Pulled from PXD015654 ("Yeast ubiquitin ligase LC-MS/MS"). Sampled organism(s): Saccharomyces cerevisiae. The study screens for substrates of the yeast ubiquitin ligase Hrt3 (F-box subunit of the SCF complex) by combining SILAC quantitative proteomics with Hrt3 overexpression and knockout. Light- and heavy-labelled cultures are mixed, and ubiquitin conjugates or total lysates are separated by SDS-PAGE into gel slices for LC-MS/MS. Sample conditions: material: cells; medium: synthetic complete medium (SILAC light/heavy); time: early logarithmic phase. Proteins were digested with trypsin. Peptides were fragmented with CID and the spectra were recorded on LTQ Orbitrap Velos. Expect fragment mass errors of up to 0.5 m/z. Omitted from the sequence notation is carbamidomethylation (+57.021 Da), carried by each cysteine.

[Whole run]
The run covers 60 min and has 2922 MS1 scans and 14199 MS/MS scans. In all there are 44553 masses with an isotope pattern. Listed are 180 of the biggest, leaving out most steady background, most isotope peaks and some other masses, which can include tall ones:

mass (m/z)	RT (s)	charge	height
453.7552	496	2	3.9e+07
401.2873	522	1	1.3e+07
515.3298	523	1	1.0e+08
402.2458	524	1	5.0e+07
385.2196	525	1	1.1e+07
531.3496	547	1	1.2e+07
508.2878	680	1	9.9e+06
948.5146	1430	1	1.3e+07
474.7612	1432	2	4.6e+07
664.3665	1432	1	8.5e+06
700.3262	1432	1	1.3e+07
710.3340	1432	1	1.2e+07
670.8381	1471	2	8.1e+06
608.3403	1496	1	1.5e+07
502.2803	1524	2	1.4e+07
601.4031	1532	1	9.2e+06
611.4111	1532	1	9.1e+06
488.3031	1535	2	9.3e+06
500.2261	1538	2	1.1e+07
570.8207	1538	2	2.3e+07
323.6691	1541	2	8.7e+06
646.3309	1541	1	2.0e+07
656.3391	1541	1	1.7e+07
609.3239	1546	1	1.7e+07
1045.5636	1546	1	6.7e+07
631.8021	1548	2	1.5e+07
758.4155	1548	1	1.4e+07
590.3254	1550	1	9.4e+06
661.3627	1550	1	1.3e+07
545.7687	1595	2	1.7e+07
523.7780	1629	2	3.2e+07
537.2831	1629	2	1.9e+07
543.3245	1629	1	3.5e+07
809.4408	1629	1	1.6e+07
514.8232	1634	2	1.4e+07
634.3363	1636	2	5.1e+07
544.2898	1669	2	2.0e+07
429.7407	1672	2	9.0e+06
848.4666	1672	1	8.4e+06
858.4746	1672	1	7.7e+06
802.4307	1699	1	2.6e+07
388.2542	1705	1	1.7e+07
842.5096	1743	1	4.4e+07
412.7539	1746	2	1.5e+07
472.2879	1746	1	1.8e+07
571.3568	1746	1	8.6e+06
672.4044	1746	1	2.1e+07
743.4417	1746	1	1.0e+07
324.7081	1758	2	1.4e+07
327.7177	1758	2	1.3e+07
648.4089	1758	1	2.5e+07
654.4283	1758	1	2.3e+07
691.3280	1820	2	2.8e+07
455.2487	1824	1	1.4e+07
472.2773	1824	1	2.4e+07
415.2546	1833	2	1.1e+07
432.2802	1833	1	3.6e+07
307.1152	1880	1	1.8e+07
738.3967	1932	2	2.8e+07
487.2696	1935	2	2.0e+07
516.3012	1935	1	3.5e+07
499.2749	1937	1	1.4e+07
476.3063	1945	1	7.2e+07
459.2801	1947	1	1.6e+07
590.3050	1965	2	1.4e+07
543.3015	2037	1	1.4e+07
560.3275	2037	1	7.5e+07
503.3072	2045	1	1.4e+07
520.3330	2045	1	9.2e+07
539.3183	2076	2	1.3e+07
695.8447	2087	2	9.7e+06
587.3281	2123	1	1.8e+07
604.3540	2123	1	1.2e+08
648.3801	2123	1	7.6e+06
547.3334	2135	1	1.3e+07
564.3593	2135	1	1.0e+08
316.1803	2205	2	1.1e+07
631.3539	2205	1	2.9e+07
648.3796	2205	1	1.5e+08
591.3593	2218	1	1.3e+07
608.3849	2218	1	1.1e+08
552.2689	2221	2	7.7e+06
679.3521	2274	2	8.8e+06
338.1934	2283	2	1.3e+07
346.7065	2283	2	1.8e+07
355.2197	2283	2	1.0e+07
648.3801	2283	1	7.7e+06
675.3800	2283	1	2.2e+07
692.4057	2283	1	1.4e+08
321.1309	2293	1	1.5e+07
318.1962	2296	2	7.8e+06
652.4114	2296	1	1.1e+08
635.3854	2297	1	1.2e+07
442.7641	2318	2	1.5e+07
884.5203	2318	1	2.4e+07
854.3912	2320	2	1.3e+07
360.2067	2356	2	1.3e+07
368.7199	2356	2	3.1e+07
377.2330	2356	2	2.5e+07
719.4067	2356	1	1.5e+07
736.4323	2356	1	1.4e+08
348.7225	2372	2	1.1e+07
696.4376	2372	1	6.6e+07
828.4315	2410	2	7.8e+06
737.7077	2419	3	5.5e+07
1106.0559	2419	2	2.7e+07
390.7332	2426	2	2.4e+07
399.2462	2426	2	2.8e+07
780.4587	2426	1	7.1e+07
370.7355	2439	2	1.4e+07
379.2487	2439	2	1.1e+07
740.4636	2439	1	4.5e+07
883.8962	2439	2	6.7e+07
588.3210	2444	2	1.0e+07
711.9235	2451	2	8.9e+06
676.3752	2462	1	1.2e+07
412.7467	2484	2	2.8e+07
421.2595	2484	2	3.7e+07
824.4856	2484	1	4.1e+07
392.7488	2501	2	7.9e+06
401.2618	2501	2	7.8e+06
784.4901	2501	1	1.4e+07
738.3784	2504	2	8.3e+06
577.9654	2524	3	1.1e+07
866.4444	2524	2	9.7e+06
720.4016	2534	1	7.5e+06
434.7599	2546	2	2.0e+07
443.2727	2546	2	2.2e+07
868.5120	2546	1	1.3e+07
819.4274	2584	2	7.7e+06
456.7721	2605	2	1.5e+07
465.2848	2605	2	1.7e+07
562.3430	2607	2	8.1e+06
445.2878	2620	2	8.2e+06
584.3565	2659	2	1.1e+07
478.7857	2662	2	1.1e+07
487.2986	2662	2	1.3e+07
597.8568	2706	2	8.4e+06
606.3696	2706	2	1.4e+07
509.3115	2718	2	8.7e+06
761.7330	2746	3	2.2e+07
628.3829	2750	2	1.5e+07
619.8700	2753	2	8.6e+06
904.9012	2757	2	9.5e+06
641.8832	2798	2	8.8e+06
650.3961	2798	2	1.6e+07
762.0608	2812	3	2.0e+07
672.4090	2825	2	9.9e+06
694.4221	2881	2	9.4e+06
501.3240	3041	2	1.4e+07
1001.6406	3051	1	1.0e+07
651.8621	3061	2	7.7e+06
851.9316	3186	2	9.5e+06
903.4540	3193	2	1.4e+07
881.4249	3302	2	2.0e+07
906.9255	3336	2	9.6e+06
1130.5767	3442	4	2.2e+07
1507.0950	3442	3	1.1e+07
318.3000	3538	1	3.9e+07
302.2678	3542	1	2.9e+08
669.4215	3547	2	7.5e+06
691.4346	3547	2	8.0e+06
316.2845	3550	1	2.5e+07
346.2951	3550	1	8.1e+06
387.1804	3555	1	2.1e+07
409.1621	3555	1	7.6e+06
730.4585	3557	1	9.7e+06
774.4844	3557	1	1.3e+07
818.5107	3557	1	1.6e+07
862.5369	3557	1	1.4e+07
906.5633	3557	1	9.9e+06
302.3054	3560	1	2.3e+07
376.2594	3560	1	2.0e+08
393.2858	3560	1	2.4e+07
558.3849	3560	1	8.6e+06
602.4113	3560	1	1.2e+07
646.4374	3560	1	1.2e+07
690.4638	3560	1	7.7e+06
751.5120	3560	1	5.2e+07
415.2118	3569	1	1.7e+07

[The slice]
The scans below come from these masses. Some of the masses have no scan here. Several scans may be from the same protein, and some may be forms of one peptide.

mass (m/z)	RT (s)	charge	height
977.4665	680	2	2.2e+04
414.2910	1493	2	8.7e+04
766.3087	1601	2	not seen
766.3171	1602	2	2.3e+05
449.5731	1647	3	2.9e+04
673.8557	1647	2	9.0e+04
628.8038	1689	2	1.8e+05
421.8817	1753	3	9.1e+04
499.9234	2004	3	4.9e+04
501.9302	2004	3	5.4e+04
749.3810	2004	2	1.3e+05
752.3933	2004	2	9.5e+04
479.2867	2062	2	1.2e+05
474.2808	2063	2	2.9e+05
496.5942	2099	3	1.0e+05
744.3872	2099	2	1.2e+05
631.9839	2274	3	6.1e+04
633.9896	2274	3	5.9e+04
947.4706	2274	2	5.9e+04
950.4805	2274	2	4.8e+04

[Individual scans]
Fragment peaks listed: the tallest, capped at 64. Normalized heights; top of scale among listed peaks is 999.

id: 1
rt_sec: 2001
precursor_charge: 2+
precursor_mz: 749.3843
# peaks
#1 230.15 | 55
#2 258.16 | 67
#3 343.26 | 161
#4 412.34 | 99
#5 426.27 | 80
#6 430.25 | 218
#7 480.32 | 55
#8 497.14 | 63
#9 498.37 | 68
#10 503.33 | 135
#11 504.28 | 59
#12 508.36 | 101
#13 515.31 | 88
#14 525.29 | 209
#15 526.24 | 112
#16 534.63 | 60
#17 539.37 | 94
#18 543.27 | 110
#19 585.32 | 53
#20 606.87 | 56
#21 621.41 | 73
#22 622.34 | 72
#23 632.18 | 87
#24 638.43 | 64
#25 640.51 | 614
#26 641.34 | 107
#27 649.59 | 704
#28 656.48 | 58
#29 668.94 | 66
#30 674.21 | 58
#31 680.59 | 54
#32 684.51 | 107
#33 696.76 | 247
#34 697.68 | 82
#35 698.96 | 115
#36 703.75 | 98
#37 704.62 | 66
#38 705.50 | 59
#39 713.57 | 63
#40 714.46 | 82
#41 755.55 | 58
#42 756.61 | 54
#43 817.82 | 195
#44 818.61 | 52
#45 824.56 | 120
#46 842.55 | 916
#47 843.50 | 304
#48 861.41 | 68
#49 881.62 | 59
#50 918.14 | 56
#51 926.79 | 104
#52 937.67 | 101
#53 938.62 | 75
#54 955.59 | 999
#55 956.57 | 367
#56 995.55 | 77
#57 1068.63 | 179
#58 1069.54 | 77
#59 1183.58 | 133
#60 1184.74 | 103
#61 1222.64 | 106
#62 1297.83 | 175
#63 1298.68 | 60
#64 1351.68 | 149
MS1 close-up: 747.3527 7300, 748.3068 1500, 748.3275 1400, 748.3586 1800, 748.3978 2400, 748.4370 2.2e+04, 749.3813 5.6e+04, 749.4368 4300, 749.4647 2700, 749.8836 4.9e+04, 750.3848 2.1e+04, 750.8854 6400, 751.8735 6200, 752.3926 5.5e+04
Peptide call: TVNDILSDHNIEK (0.99)
From: D-3-phosphoglycerate dehydrogenase 2 (SER33, P40510)
Peak identities:
y4 503.33
y5 640.51
y6 755.55
y7 842.55
y8 955.59
y9 1068.63
y10 1183.58
y11 1297.83
y11^2 649.59
y12^2 698.96
b4 430.25
b5 543.27
b6 656.48
b9 995.55
b11 1222.64
b12 1351.68
y2-18 258.16
b4-18 412.34
b5-18 525.29
b6-18 638.43
a5 515.31
y4 M+1 504.28
y5 M+1 641.34
y7 M+1 843.50
y8 M+1 956.57
y9 M+1 1069.54
y10 M+1 1184.74
y11 M+1 1298.68

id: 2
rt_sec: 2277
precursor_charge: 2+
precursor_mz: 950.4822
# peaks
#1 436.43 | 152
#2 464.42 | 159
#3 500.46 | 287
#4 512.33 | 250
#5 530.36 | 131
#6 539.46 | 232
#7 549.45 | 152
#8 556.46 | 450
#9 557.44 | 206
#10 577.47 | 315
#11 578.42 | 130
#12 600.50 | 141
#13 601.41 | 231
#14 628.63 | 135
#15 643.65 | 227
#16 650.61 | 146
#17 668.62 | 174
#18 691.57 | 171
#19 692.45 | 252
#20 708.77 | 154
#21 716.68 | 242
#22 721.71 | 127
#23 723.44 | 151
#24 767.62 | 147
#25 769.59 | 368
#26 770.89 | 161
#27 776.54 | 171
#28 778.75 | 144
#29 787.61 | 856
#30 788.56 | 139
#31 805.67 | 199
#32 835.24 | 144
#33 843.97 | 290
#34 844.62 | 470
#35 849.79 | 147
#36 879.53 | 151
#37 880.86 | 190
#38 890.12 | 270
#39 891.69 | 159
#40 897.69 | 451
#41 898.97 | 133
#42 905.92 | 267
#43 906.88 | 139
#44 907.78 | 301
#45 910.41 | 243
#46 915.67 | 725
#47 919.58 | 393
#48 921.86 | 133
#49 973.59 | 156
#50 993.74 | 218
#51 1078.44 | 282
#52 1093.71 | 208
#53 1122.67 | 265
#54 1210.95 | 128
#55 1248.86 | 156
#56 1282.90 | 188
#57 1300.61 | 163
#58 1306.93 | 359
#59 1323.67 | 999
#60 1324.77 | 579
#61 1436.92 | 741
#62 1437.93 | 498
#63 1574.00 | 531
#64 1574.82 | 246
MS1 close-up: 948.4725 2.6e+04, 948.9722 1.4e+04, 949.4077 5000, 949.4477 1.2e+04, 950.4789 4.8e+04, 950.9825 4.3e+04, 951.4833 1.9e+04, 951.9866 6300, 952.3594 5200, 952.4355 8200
Peptide call: NVIHLNSENYDTTVFK(+6.02) (0.99)
From: GTPase-activating protein BEM2/IPL2 (BEM2, P39960)
Peak identities:
y4 500.46
y5 601.41
y6 716.68
y7 879.53
y8 993.74
y9 1122.67
y11 1323.67
y12 1436.92
y13 1574.00
y13^2 787.61
y14^2 843.97
b4 464.42
b5 577.47
b6 691.57
b8 907.78
b11^2 650.61
a4 436.43
a5 549.45
b7 or y13-18^2 778.75
b5 M+1 578.42
y11 M+1 1324.77
y12 M+1 1437.93
y13 M+1 1574.82

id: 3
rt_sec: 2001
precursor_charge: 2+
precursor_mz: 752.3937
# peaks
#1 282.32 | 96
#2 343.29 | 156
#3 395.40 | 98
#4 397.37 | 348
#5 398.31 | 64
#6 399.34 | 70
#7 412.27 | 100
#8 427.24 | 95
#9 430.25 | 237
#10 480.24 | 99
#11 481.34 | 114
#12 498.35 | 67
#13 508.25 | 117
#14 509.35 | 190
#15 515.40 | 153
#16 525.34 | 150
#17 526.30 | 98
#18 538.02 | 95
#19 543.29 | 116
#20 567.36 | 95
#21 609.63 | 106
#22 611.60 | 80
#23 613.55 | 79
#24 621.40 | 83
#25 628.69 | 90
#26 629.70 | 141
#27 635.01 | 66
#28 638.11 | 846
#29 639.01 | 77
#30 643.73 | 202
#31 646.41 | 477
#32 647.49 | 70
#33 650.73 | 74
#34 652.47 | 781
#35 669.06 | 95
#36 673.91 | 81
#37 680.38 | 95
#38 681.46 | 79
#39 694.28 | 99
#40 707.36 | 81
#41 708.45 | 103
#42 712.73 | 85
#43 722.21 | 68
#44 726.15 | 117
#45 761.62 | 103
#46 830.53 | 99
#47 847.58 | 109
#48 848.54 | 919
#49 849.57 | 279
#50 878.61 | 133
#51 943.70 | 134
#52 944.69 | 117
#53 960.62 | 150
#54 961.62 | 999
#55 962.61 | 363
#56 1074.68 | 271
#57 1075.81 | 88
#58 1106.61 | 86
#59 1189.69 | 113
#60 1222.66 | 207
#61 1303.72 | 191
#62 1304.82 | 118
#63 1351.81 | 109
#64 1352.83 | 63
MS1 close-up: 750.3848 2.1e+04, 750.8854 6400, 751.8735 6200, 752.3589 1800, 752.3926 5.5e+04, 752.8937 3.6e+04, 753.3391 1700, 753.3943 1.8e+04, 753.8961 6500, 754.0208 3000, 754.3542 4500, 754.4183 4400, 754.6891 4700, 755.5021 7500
Relative to scan 1, the neutral mass is about 6.02 Da heavier. Recurring here: scan 1's b4, b5, b11 and b12. Shifted by that mass: that scan's y4 to 509.35, y5 to 646.41, y7 to 848.54, y8 to 961.62, y9 to 1074.68.
Peptide call: TVNDILSDHNIEK(+6.02) (0.99)
From: D-3-phosphoglycerate dehydrogenase 2 (SER33, P40510)
Peak identities:
y2 282.32
y3 395.40
y4 509.35
y5 646.41
y7 848.54
y8 961.62
y8^2 481.34
y9 1074.68
y9^2 538.02
y10 1189.69
y11 1303.72
y11^2 652.47
b4 430.25
b5 543.29
b9^2 498.35
b11 1222.66
b12 1351.81
b4-18 412.27
b5-18 525.34
a5 515.40
y5 M+1 647.49
y7 M+1 849.57
y8 M+1 962.61
y9 M+1 1075.81
y11 M+1 1304.82
b12 M+1 1352.83

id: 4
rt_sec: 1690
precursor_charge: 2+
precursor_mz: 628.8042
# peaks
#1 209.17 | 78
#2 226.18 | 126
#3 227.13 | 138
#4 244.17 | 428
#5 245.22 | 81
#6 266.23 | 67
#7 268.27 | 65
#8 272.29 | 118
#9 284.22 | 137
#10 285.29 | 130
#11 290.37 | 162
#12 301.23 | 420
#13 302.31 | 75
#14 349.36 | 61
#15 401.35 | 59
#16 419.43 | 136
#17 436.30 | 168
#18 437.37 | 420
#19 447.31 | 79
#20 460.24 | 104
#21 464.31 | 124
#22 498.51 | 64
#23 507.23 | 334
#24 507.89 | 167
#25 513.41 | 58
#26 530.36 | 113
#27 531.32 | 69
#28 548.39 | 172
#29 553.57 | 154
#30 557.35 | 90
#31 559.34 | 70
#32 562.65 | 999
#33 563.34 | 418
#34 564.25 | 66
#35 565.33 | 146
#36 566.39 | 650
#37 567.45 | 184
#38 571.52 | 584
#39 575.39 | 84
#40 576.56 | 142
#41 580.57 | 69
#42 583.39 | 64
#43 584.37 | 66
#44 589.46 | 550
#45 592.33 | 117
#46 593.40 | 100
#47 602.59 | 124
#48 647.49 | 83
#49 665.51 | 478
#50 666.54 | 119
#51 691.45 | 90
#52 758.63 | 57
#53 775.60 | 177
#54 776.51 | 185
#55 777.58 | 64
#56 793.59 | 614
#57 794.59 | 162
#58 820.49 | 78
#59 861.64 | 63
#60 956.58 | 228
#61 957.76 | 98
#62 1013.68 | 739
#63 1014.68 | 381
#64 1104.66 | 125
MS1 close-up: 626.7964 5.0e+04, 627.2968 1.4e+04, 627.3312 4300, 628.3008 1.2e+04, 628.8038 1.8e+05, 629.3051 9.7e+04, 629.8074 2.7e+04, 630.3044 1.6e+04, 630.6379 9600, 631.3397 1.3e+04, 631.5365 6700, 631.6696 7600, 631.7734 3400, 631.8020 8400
Peptide call: DQGYQVEFHK(+6.02) (0.99)
From: D-3-phosphoglycerate dehydrogenase 2 (SER33, P40510)
Peak identities:
y2 290.37
y3 437.37
y4 566.39
y5 665.51
y6 793.59
y7 956.58
y8 1013.68
y8^2 507.23
y9^2 571.52
b2 244.17
b3 301.23
b4 464.31
b5 592.33
b6 691.45
b7 820.49
b9 1104.66
y2-18 272.29
y3-18 419.43
y4-18 548.39
y5-18 647.49
y6-17 776.51
y8-18^2 498.51
b2-18 226.18
b2-17 227.13
b3-17 284.22
b4-17 447.31
b5-17 575.39
a4 436.30
y4 M+1 567.45
y5 M+1 666.54
y6-17 M+1 777.58
y6 M+1 794.59
y7 M+1 957.76
y8 M+1 1014.68

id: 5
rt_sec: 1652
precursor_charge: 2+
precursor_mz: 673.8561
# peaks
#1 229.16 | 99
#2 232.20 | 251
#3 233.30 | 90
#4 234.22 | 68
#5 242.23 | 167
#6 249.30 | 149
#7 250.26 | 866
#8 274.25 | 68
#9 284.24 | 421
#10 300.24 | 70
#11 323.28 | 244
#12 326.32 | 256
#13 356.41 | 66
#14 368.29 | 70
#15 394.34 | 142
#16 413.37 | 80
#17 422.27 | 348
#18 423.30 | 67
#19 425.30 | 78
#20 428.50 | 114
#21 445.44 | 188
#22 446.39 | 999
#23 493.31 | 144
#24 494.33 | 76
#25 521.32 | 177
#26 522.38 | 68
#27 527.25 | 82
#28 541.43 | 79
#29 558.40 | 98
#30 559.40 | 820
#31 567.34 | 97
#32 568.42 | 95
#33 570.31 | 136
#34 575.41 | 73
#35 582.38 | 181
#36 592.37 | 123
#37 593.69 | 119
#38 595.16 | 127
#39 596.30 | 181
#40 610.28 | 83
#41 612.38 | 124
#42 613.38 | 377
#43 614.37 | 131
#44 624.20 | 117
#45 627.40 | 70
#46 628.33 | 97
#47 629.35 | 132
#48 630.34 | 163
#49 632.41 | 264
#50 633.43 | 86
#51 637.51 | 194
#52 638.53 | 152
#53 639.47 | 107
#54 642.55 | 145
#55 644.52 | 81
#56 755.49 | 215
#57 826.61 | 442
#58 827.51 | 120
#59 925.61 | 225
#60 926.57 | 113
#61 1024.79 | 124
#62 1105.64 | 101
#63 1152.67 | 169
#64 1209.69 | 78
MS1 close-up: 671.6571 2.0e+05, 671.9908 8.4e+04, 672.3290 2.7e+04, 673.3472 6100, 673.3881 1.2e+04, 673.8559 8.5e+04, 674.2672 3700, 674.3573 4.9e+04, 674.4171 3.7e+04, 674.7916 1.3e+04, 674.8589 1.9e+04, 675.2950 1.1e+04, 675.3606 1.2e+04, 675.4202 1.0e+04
Peptide call: HGGAVVATSPLDGR(+10.01) (0.99)
From: ER-derived vesicles protein ERV46 (ERV46, P39727)
Peak identities:
y2 242.23
y5 567.34
y7 755.49
y8 826.61
y9 925.61
y10 1024.79
y12 1152.67
y13 1209.69
b4 323.28
b5 422.27
b6 521.32
b7 592.37
b12 1105.64
b7-17 575.41
a5 394.34
a6 493.31
b5 M+1 423.30
b6 M+1 522.38
y8 M+1 827.51
y9 M+1 926.57

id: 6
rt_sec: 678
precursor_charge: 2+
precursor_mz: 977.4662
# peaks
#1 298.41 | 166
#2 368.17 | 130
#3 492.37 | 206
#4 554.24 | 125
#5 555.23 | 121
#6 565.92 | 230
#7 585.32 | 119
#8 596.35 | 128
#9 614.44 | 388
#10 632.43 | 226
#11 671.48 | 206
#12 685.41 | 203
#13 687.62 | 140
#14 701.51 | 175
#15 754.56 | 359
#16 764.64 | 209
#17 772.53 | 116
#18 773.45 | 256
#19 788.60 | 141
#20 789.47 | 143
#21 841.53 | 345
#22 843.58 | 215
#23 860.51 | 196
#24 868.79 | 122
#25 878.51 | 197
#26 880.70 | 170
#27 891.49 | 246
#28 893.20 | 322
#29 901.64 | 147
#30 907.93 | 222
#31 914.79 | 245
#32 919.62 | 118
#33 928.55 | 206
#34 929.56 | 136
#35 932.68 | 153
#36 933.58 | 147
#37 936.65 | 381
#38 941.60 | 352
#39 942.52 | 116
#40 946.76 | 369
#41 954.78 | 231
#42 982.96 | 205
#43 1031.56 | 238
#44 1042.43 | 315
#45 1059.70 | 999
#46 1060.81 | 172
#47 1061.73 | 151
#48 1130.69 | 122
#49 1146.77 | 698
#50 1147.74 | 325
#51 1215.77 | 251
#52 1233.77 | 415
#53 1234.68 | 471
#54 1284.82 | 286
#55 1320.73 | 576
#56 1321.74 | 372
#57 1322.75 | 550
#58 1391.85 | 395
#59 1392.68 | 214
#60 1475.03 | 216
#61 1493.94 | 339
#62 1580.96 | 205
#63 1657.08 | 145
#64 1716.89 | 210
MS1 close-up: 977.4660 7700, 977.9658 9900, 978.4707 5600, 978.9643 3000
Peptide call: TTTASTASSSSPSSSSQTIR(+10.01) (0.90)
From: GTPase-activating protein BEM2/IPL2 (BEM2, P39960)
Peak identities:
y2 298.41
y5 614.44
y6 701.51
y7 788.60
y10 1059.70
y11 1146.77
y12 1233.77
y13 1320.73
y14 1391.85
y12-18 1215.77
y14-18^2 687.62
b15-18 1322.75
y10 M+1 1060.81
y11 M+1 1147.74
y13 M+1 1321.74
y14 M+1 1392.68

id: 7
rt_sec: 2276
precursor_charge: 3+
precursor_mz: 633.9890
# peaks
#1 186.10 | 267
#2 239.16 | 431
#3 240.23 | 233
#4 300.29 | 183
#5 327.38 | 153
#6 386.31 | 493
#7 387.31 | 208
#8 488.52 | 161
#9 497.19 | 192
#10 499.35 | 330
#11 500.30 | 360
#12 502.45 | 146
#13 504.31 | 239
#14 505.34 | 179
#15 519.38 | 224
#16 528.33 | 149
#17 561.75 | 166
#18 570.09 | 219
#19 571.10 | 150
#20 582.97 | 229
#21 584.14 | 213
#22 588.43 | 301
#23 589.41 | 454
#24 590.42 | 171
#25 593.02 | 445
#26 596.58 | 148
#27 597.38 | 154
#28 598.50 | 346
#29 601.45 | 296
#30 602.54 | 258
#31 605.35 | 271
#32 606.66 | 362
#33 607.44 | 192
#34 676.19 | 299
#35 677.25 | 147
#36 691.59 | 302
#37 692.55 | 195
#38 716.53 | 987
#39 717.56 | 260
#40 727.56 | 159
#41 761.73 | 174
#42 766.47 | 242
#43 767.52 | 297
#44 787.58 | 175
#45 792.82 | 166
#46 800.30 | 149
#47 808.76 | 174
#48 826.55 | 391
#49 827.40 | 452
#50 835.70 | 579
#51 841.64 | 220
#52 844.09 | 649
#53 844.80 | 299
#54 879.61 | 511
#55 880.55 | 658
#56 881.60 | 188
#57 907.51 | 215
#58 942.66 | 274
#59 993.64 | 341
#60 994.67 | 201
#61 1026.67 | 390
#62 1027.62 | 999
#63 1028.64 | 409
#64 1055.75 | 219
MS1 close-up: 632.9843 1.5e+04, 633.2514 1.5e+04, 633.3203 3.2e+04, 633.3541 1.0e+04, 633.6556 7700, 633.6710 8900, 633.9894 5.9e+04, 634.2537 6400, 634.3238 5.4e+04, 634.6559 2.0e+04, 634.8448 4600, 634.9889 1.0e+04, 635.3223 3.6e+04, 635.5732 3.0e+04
Same neutral mass as scan 2, at another charge and at about the same time. The peaks in common include scan 2's b8, y4, y5, y6, y7, y8, y13^2 and y14^2.
Peptide call: NVIHLNSENYDTTVFK(+6.02) (0.99)
From: GTPase-activating protein BEM2/IPL2 (BEM2, P39960)
Peak identities:
y2 300.29
y4 500.30
y5 601.45
y6 716.53
y7 879.61
y8 993.64
y9^2 561.75
y10^2 605.35
y13^2 787.58
y14^2 844.09
b3 327.38
b6 691.59
b8 907.51
b10^2 593.02
y8-18^2 488.52
b9-18^2 502.45
y6 M+1 717.56
y8 M+1 994.67

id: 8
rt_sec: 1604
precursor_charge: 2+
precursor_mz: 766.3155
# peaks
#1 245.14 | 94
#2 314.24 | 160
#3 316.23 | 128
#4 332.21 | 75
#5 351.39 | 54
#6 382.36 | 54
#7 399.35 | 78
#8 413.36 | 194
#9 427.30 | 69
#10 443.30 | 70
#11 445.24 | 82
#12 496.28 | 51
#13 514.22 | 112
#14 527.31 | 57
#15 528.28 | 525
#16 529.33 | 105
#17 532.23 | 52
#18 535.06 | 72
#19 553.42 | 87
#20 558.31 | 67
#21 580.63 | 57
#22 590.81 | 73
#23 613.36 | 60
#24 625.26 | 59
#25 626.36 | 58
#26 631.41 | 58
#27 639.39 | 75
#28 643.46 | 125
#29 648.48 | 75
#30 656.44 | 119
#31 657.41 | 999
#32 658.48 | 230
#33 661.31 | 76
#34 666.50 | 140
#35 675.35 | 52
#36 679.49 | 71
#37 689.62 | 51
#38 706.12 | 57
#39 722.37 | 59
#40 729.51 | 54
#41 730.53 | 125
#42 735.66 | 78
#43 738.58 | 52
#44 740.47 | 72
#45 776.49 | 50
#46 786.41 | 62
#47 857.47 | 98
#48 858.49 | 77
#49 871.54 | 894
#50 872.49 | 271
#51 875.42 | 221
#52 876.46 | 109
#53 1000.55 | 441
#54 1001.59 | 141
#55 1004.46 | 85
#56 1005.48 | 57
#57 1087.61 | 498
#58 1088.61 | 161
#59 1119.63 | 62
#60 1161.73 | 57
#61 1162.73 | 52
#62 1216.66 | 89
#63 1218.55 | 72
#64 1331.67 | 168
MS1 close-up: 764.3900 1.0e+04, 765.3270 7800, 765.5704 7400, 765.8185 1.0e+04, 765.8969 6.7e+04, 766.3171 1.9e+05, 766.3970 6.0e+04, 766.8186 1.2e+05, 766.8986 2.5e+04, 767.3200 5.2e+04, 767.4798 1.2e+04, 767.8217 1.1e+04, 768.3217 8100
Peptide call: AEDESEDVEDVER(+10.01) (0.99)
From: Ubiquitin-conjugating enzyme E2-34 kDa (CDC34, P14682)
Peak identities:
y2 314.24
y3 413.36
y4 528.28
y5 657.41
y7 871.54
y8 1000.55
y9 1087.61
y10 1216.66
y11 1331.67
y11^2 666.50
b3 316.23
b4 445.24
b5 532.23
b6 661.31
b7 776.49
b8 875.42
b9 1004.46
b10 1119.63
b11 1218.55
y5-18 639.39
y6-18 738.58
b4-18 427.30
b5-18 514.22
b6-18 643.46
b8-18 857.47
y4 M+1 529.33
y5 M+1 658.48
y7 M+1 872.49
b8 M+1 876.46
y8 M+1 1001.59
b9 M+1 1005.48
y9 M+1 1088.61

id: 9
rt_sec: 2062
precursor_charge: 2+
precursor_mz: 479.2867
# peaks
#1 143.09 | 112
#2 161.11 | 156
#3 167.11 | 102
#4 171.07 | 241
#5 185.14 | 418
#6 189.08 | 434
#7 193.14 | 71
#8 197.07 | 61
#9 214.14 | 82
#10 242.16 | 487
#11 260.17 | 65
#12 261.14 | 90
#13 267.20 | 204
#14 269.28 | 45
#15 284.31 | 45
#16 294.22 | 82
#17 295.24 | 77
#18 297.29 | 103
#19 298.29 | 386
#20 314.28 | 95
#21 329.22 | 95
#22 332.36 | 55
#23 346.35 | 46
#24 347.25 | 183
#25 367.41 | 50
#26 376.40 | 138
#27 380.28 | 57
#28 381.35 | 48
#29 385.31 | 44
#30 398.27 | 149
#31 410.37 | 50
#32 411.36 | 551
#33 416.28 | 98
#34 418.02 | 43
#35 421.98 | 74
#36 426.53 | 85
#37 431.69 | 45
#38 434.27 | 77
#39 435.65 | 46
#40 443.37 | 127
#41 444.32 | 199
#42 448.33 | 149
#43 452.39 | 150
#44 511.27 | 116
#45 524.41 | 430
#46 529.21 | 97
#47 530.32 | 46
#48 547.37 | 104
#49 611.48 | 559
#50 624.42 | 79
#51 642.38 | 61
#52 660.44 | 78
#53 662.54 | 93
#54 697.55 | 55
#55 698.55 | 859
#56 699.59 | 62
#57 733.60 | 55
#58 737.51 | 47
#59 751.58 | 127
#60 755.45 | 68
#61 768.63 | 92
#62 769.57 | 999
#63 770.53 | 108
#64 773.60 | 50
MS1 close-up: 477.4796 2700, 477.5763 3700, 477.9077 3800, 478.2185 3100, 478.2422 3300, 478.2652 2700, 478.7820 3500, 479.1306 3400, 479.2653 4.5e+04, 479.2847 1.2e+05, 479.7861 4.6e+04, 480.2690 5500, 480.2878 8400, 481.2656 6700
Peptide call: STASSLLLR(+10.01) (0.90)
From: Ubiquitin-conjugating enzyme E2-34 kDa (CDC34, P14682)
Peak identities:
y1 185.14
y2 298.29
y3 411.36
y4 524.41
y5 611.48
y6 698.55
y7 769.57
y7^2 385.31
b2 189.08
b3 260.17
b4 347.25
b5 434.27
b6 547.37
b7 660.44
b8 773.60
y1-18 167.11
y7-18 751.58
b2-18 171.07
b3-18 242.16
b4-18 329.22
b5-18 416.28
b7-18 642.38
b8-18 755.45
a2 161.11
y6 M+1 699.59
y7 M+1 770.53

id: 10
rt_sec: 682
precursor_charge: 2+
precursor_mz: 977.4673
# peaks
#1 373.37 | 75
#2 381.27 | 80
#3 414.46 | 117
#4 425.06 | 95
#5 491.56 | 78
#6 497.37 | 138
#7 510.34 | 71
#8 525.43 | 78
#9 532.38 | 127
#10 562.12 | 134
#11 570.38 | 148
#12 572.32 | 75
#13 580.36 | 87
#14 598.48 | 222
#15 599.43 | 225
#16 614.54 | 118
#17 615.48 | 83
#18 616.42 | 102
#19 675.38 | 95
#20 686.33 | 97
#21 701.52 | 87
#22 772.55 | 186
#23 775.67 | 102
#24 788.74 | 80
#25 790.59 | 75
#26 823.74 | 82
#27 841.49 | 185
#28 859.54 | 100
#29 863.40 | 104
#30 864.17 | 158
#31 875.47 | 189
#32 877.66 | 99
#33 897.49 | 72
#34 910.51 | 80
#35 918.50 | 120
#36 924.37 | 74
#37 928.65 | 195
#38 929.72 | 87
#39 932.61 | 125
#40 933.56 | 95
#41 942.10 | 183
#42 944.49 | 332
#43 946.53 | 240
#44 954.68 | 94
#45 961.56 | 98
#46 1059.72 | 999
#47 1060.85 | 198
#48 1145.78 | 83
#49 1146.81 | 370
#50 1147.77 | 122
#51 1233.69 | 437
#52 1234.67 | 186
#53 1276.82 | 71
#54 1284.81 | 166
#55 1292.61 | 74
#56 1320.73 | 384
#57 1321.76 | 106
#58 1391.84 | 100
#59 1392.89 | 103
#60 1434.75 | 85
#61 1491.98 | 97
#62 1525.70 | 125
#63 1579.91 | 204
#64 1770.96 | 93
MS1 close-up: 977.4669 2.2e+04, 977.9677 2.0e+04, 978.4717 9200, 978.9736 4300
Same precursor as scan 6 and at about the same time. Shared peaks include scan 6's y5, y6, y7, y10, y11, y12, y13 and y14.
Peptide call: TTTASTASSSSPSSSSQTIR(+10.01) (0.99)
From: GTPase-activating protein BEM2/IPL2 (BEM2, P39960)
Peak identities:
y5 614.54
y6 701.52
y7 788.74
y8 875.47
y10 1059.72
y11 1146.81
y12 1233.69
y13 1320.73
y14 1391.84
y16 1579.91
y3-18 381.27
y4-17 510.34
b7-18 616.42
y9-18 or a11 954.68
y10 M+1 1060.85
y11 M+1 1147.77
y12 M+1 1234.67
y13 M+1 1321.76
y14 M+1 1392.89

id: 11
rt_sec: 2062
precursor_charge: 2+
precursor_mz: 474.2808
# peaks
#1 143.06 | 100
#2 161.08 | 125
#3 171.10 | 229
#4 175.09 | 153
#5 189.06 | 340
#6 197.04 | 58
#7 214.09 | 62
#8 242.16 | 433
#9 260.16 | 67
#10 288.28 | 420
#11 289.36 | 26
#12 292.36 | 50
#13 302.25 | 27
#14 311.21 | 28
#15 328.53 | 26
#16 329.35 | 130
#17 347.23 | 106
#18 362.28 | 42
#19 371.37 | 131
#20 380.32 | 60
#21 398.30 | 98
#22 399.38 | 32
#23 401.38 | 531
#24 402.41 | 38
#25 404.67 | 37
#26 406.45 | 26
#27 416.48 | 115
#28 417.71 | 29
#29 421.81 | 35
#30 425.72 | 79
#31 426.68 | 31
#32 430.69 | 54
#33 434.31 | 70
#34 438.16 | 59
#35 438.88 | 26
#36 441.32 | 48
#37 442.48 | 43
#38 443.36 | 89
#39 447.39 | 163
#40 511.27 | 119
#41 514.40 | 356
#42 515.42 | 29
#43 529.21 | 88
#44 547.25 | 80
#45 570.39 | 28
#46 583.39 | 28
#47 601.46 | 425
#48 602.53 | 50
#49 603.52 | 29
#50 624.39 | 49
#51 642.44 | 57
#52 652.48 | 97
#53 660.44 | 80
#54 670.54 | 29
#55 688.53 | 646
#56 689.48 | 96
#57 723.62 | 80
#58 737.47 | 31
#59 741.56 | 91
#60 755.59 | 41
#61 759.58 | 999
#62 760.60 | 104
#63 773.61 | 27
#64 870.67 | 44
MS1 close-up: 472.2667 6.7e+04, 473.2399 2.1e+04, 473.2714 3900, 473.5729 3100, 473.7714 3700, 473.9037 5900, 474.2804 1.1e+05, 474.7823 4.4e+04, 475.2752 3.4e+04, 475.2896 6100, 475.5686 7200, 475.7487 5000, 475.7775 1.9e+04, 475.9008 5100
Against scan 9, the neutral mass is about 10.01 Da lighter. The peaks in common include that scan's b2, b3, b4, b5, b6, b7 and b8. Shifted by that mass: that scan's y1 to 175.09, y2 to 288.28, y3 to 401.38, y4 to 514.40, y5 to 601.46.
Peptide call: STASSLLLR (0.99)
From: Ubiquitin-conjugating enzyme E2-34 kDa (CDC34, P14682)
Peak identities:
y1 175.09
y2 288.28
y3 401.38
y4 514.40
y5 601.46
y6 688.53
y7 759.58
y7^2 380.32
b2 189.06
b3 260.16
b4 347.23
b5 434.31
b6 547.25
b7 660.44
b8 773.61
y5-18 583.39
y6-18 670.54
y7-18 741.56
y7-18^2 371.37
b2-18 171.10
b3-18 242.16
b7-18 642.44
b8-18 755.59
a2 161.08
y3 M+1 402.41
y4 M+1 515.42
y5 M+1 602.53
y6 M+1 689.48
y7 M+1 760.60

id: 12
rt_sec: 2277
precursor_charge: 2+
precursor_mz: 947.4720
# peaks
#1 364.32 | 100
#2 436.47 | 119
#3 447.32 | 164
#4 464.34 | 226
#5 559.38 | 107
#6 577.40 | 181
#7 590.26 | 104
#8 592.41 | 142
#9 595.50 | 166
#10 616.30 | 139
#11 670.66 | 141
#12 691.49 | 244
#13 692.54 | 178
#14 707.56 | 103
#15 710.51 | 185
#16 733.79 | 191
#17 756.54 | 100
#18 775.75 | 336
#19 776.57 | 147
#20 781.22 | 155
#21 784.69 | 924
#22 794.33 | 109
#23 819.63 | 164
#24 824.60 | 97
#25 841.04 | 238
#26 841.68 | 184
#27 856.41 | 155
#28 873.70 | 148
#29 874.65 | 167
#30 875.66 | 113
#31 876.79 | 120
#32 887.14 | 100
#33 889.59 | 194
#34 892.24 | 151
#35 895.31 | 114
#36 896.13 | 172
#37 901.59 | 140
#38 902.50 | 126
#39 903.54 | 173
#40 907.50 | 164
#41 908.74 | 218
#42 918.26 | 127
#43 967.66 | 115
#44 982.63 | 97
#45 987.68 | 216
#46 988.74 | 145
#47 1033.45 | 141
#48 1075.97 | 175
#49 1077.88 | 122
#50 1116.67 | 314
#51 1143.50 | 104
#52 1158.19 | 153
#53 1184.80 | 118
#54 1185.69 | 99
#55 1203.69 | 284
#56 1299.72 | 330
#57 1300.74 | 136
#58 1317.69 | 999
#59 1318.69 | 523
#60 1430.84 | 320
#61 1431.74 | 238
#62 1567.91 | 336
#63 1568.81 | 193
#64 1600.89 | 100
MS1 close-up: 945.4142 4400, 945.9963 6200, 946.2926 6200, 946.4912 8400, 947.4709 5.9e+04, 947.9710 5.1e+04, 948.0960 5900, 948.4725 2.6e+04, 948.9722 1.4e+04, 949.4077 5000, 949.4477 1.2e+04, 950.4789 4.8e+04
Relative to scan 7, the neutral mass is about 6.02 Da lighter. The peaks in common include that scan's b6 and b8. Moved by the same mass, divided by the ion's charge: that scan's y5 to 595.50, y6 to 710.51, y7 to 873.70, y8 to 987.68, y13^2 to 784.69.
Peptide call: NVIHLNSENYDTTVFK (0.99)
From: GTPase-activating protein BEM2/IPL2 (BEM2, P39960)
Peak identities:
y5 595.50
y6 710.51
y7 873.70
y8 987.68
y9 1116.67
y10 1203.69
y11 1317.69
y12 1430.84
y13 1567.91
y13^2 784.69
y14^2 841.04
b4 464.34
b5 577.40
b6 691.49
b8 907.50
b10 1184.80
b11 1299.72
b14 1600.89
b15^2 874.65
y13-18^2 775.75
b4-17 447.32
b8-18 889.59
a4 436.47
y8 M+1 988.74
y11 M+1 1318.69
y12 M+1 1431.74
y13 M+1 1568.81

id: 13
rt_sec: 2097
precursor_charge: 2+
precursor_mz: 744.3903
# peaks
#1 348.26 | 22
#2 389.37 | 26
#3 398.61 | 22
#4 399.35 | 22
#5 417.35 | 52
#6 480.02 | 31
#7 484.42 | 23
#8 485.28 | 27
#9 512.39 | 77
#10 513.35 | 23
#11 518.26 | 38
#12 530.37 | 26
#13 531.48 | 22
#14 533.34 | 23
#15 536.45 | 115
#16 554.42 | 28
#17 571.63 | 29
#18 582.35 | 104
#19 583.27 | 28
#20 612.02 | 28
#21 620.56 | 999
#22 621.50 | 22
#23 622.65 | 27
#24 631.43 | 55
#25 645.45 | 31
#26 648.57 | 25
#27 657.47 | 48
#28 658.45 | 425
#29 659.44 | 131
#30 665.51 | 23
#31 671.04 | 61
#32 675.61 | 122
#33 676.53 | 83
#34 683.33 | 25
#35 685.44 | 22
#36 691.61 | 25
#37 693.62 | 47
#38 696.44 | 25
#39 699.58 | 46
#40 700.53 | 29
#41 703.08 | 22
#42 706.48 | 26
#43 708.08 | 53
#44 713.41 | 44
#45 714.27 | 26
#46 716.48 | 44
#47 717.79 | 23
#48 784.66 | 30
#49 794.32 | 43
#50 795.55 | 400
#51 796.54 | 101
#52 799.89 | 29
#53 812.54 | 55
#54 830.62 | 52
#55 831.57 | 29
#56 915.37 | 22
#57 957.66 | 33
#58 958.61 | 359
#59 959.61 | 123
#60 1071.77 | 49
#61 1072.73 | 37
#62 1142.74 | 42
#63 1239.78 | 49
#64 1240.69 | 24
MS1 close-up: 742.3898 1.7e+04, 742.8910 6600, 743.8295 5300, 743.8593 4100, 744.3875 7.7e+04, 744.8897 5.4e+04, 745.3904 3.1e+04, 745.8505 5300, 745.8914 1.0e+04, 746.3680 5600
Peptide call: FTPAIYHPNVYR(+10.01) (0.99)
From: Ubiquitin-conjugating enzyme E2-34 kDa (CDC34, P14682)
Peak identities:
y2 348.26
y5 658.45
y6 795.55
y7 958.61
y8 1071.77
y8^2 536.45
y9 1142.74
y10 1239.78
y10^2 620.56
b4 417.35
b5 530.37
b6 693.62
b7 830.62
b4-18 399.35
b5-18 512.39
b6-18 675.61
b7-18 812.54
a4 389.37
a6 665.51
b5-18 M+1 513.35
y5 M+1 659.44
y6 M+1 796.54
b7 M+1 831.57
y7 M+1 959.61
y8 M+1 1072.73
y10 M+1 1240.69

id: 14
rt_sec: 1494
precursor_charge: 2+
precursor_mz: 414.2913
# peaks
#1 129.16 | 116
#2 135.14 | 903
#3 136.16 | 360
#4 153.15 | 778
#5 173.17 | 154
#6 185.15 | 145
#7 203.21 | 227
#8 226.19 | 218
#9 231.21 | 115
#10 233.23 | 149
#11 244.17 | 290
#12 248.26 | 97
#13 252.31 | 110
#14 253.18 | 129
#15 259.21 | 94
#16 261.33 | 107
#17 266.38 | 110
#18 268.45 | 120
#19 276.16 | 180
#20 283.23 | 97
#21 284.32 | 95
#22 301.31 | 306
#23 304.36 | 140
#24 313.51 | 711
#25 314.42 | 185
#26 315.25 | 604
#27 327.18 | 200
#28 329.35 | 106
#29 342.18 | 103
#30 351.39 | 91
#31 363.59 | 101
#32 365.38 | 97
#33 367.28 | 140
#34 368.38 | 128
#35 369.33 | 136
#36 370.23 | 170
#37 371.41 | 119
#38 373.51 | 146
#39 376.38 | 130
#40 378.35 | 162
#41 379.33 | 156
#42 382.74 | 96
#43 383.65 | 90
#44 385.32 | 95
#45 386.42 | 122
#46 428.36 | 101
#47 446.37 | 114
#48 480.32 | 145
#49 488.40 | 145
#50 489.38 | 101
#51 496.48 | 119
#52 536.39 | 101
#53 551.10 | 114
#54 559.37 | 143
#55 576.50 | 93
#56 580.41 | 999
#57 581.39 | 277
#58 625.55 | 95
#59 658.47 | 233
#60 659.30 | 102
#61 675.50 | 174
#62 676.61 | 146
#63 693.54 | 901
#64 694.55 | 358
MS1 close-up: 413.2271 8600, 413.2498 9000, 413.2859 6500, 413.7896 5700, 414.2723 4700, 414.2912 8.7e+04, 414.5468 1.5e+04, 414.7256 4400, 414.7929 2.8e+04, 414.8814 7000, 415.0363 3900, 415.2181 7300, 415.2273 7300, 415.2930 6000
Peptide call: K(+6.02)LSQLVK(+6.02) (0.99)
From: Sphingolipid long chain base-responsive protein PIL1 (PIL1, P53252) (or a close relative)
Peak identities:
y1 153.15
y2 252.31
y3 365.38
y5 580.41
y6 693.54
b2 248.26
b5 576.50
b6 675.50
y1-18 135.14
b2-17 231.21
b5-17 559.37
b6-17 658.47
y5 M+1 581.39
b6-17 M+1 659.30
y6 M+1 694.55

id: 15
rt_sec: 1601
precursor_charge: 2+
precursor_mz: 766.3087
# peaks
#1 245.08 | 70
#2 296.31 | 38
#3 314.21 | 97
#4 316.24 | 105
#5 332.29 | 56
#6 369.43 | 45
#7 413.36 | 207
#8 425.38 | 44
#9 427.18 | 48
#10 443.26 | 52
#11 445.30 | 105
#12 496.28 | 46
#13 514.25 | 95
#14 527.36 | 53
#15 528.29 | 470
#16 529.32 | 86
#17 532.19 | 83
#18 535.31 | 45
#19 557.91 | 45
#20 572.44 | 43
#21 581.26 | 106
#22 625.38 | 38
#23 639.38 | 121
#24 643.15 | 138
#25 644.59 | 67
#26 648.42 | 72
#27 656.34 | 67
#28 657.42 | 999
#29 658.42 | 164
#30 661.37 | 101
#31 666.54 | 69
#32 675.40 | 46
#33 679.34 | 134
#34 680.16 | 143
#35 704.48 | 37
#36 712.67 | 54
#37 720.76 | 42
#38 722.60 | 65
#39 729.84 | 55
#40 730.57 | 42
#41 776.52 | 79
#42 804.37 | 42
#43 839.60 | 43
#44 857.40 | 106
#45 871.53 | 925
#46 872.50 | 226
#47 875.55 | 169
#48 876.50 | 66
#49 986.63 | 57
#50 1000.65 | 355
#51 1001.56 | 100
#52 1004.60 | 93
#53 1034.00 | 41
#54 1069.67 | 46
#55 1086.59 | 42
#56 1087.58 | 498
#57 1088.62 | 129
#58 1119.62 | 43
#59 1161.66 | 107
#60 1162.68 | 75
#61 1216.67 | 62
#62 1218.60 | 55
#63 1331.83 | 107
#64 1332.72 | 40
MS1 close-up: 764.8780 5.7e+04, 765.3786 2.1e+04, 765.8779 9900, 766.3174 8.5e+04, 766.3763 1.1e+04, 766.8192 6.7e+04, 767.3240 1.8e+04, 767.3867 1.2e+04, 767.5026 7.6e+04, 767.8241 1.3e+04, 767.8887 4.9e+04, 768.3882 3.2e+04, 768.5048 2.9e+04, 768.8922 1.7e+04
Same precursor as scan 8 and at about the same time. The peaks in common include that scan's y4, y5, y7, y8, y9, y10, y11 and y11^2.
Peptide call: AEDESEDVEDVER(+10.01) (0.90)
From: Ubiquitin-conjugating enzyme E2-34 kDa (CDC34, P14682)
Peak identities:
y2 314.21
y3 413.36
y4 528.29
y5 657.42
y7 871.53
y8 1000.65
y9 1087.58
y10 1216.67
y11 1331.83
y11^2 666.54
b3 316.24
b4 445.30
b5 532.19
b6 661.37
b7 776.52
b8 875.55
b9 1004.60
b10 1119.62
b11 1218.60
y2-18 296.31
y5-18 639.38
y9-18 1069.67
b4-18 427.18
b5-18 514.25
b8-18 857.40
y4 M+1 529.32
y5 M+1 658.42
y7 M+1 872.50
b8 M+1 876.50
y8 M+1 1001.56
y9 M+1 1088.62
y11 M+1 1332.72

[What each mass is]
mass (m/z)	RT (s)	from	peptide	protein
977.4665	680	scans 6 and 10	TTTASTASSSSPSSSSQTIR(+10.01)	BEM2
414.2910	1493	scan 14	K(+6.02)LSQLVK(+6.02)	PIL1 (or a close relative)
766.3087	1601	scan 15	AEDESEDVEDVER(+10.01)	CDC34
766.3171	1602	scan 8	AEDESEDVEDVER(+10.01)	CDC34
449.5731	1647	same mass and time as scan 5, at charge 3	HGGAVVATSPLDGR(+10.01)	ERV46
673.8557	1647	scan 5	HGGAVVATSPLDGR(+10.01)	ERV46
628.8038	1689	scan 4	DQGYQVEFHK(+6.02)	SER33
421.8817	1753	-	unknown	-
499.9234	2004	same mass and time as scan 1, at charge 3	TVNDILSDHNIEK	SER33
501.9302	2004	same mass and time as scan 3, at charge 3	TVNDILSDHNIEK(+6.02)	SER33
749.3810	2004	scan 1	TVNDILSDHNIEK	SER33
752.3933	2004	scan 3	TVNDILSDHNIEK(+6.02)	SER33
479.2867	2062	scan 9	STASSLLLR(+10.01)	CDC34
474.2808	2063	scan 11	STASSLLLR	CDC34
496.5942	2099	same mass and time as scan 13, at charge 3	FTPAIYHPNVYR(+10.01)	CDC34
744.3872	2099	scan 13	FTPAIYHPNVYR(+10.01)	CDC34
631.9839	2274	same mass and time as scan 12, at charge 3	NVIHLNSENYDTTVFK	BEM2
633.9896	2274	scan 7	NVIHLNSENYDTTVFK(+6.02)	BEM2
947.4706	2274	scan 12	NVIHLNSENYDTTVFK	BEM2
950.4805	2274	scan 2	NVIHLNSENYDTTVFK(+6.02)	BEM2

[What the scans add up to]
- Scans 1, 3 and 4: 2 peptides of D-3-phosphoglycerate dehydrogenase 2 (SER33, P40510). These scans cover residues 77-86 and 413-425 of its 469 residues.
- Scans 2, 6, 7, 10 and 12: 2 peptides of GTPase-activating protein BEM2/IPL2 (BEM2, P39960). These scans cover residues 28-47 and 214-229 of its 2167 residues.
- Scans 8, 9, 11, 13 and 15: 3 peptides of Ubiquitin-conjugating enzyme E2-34 kDa (CDC34, P14682). These scans cover residues 6-14, 79-90 and 278-290 of its 295 residues.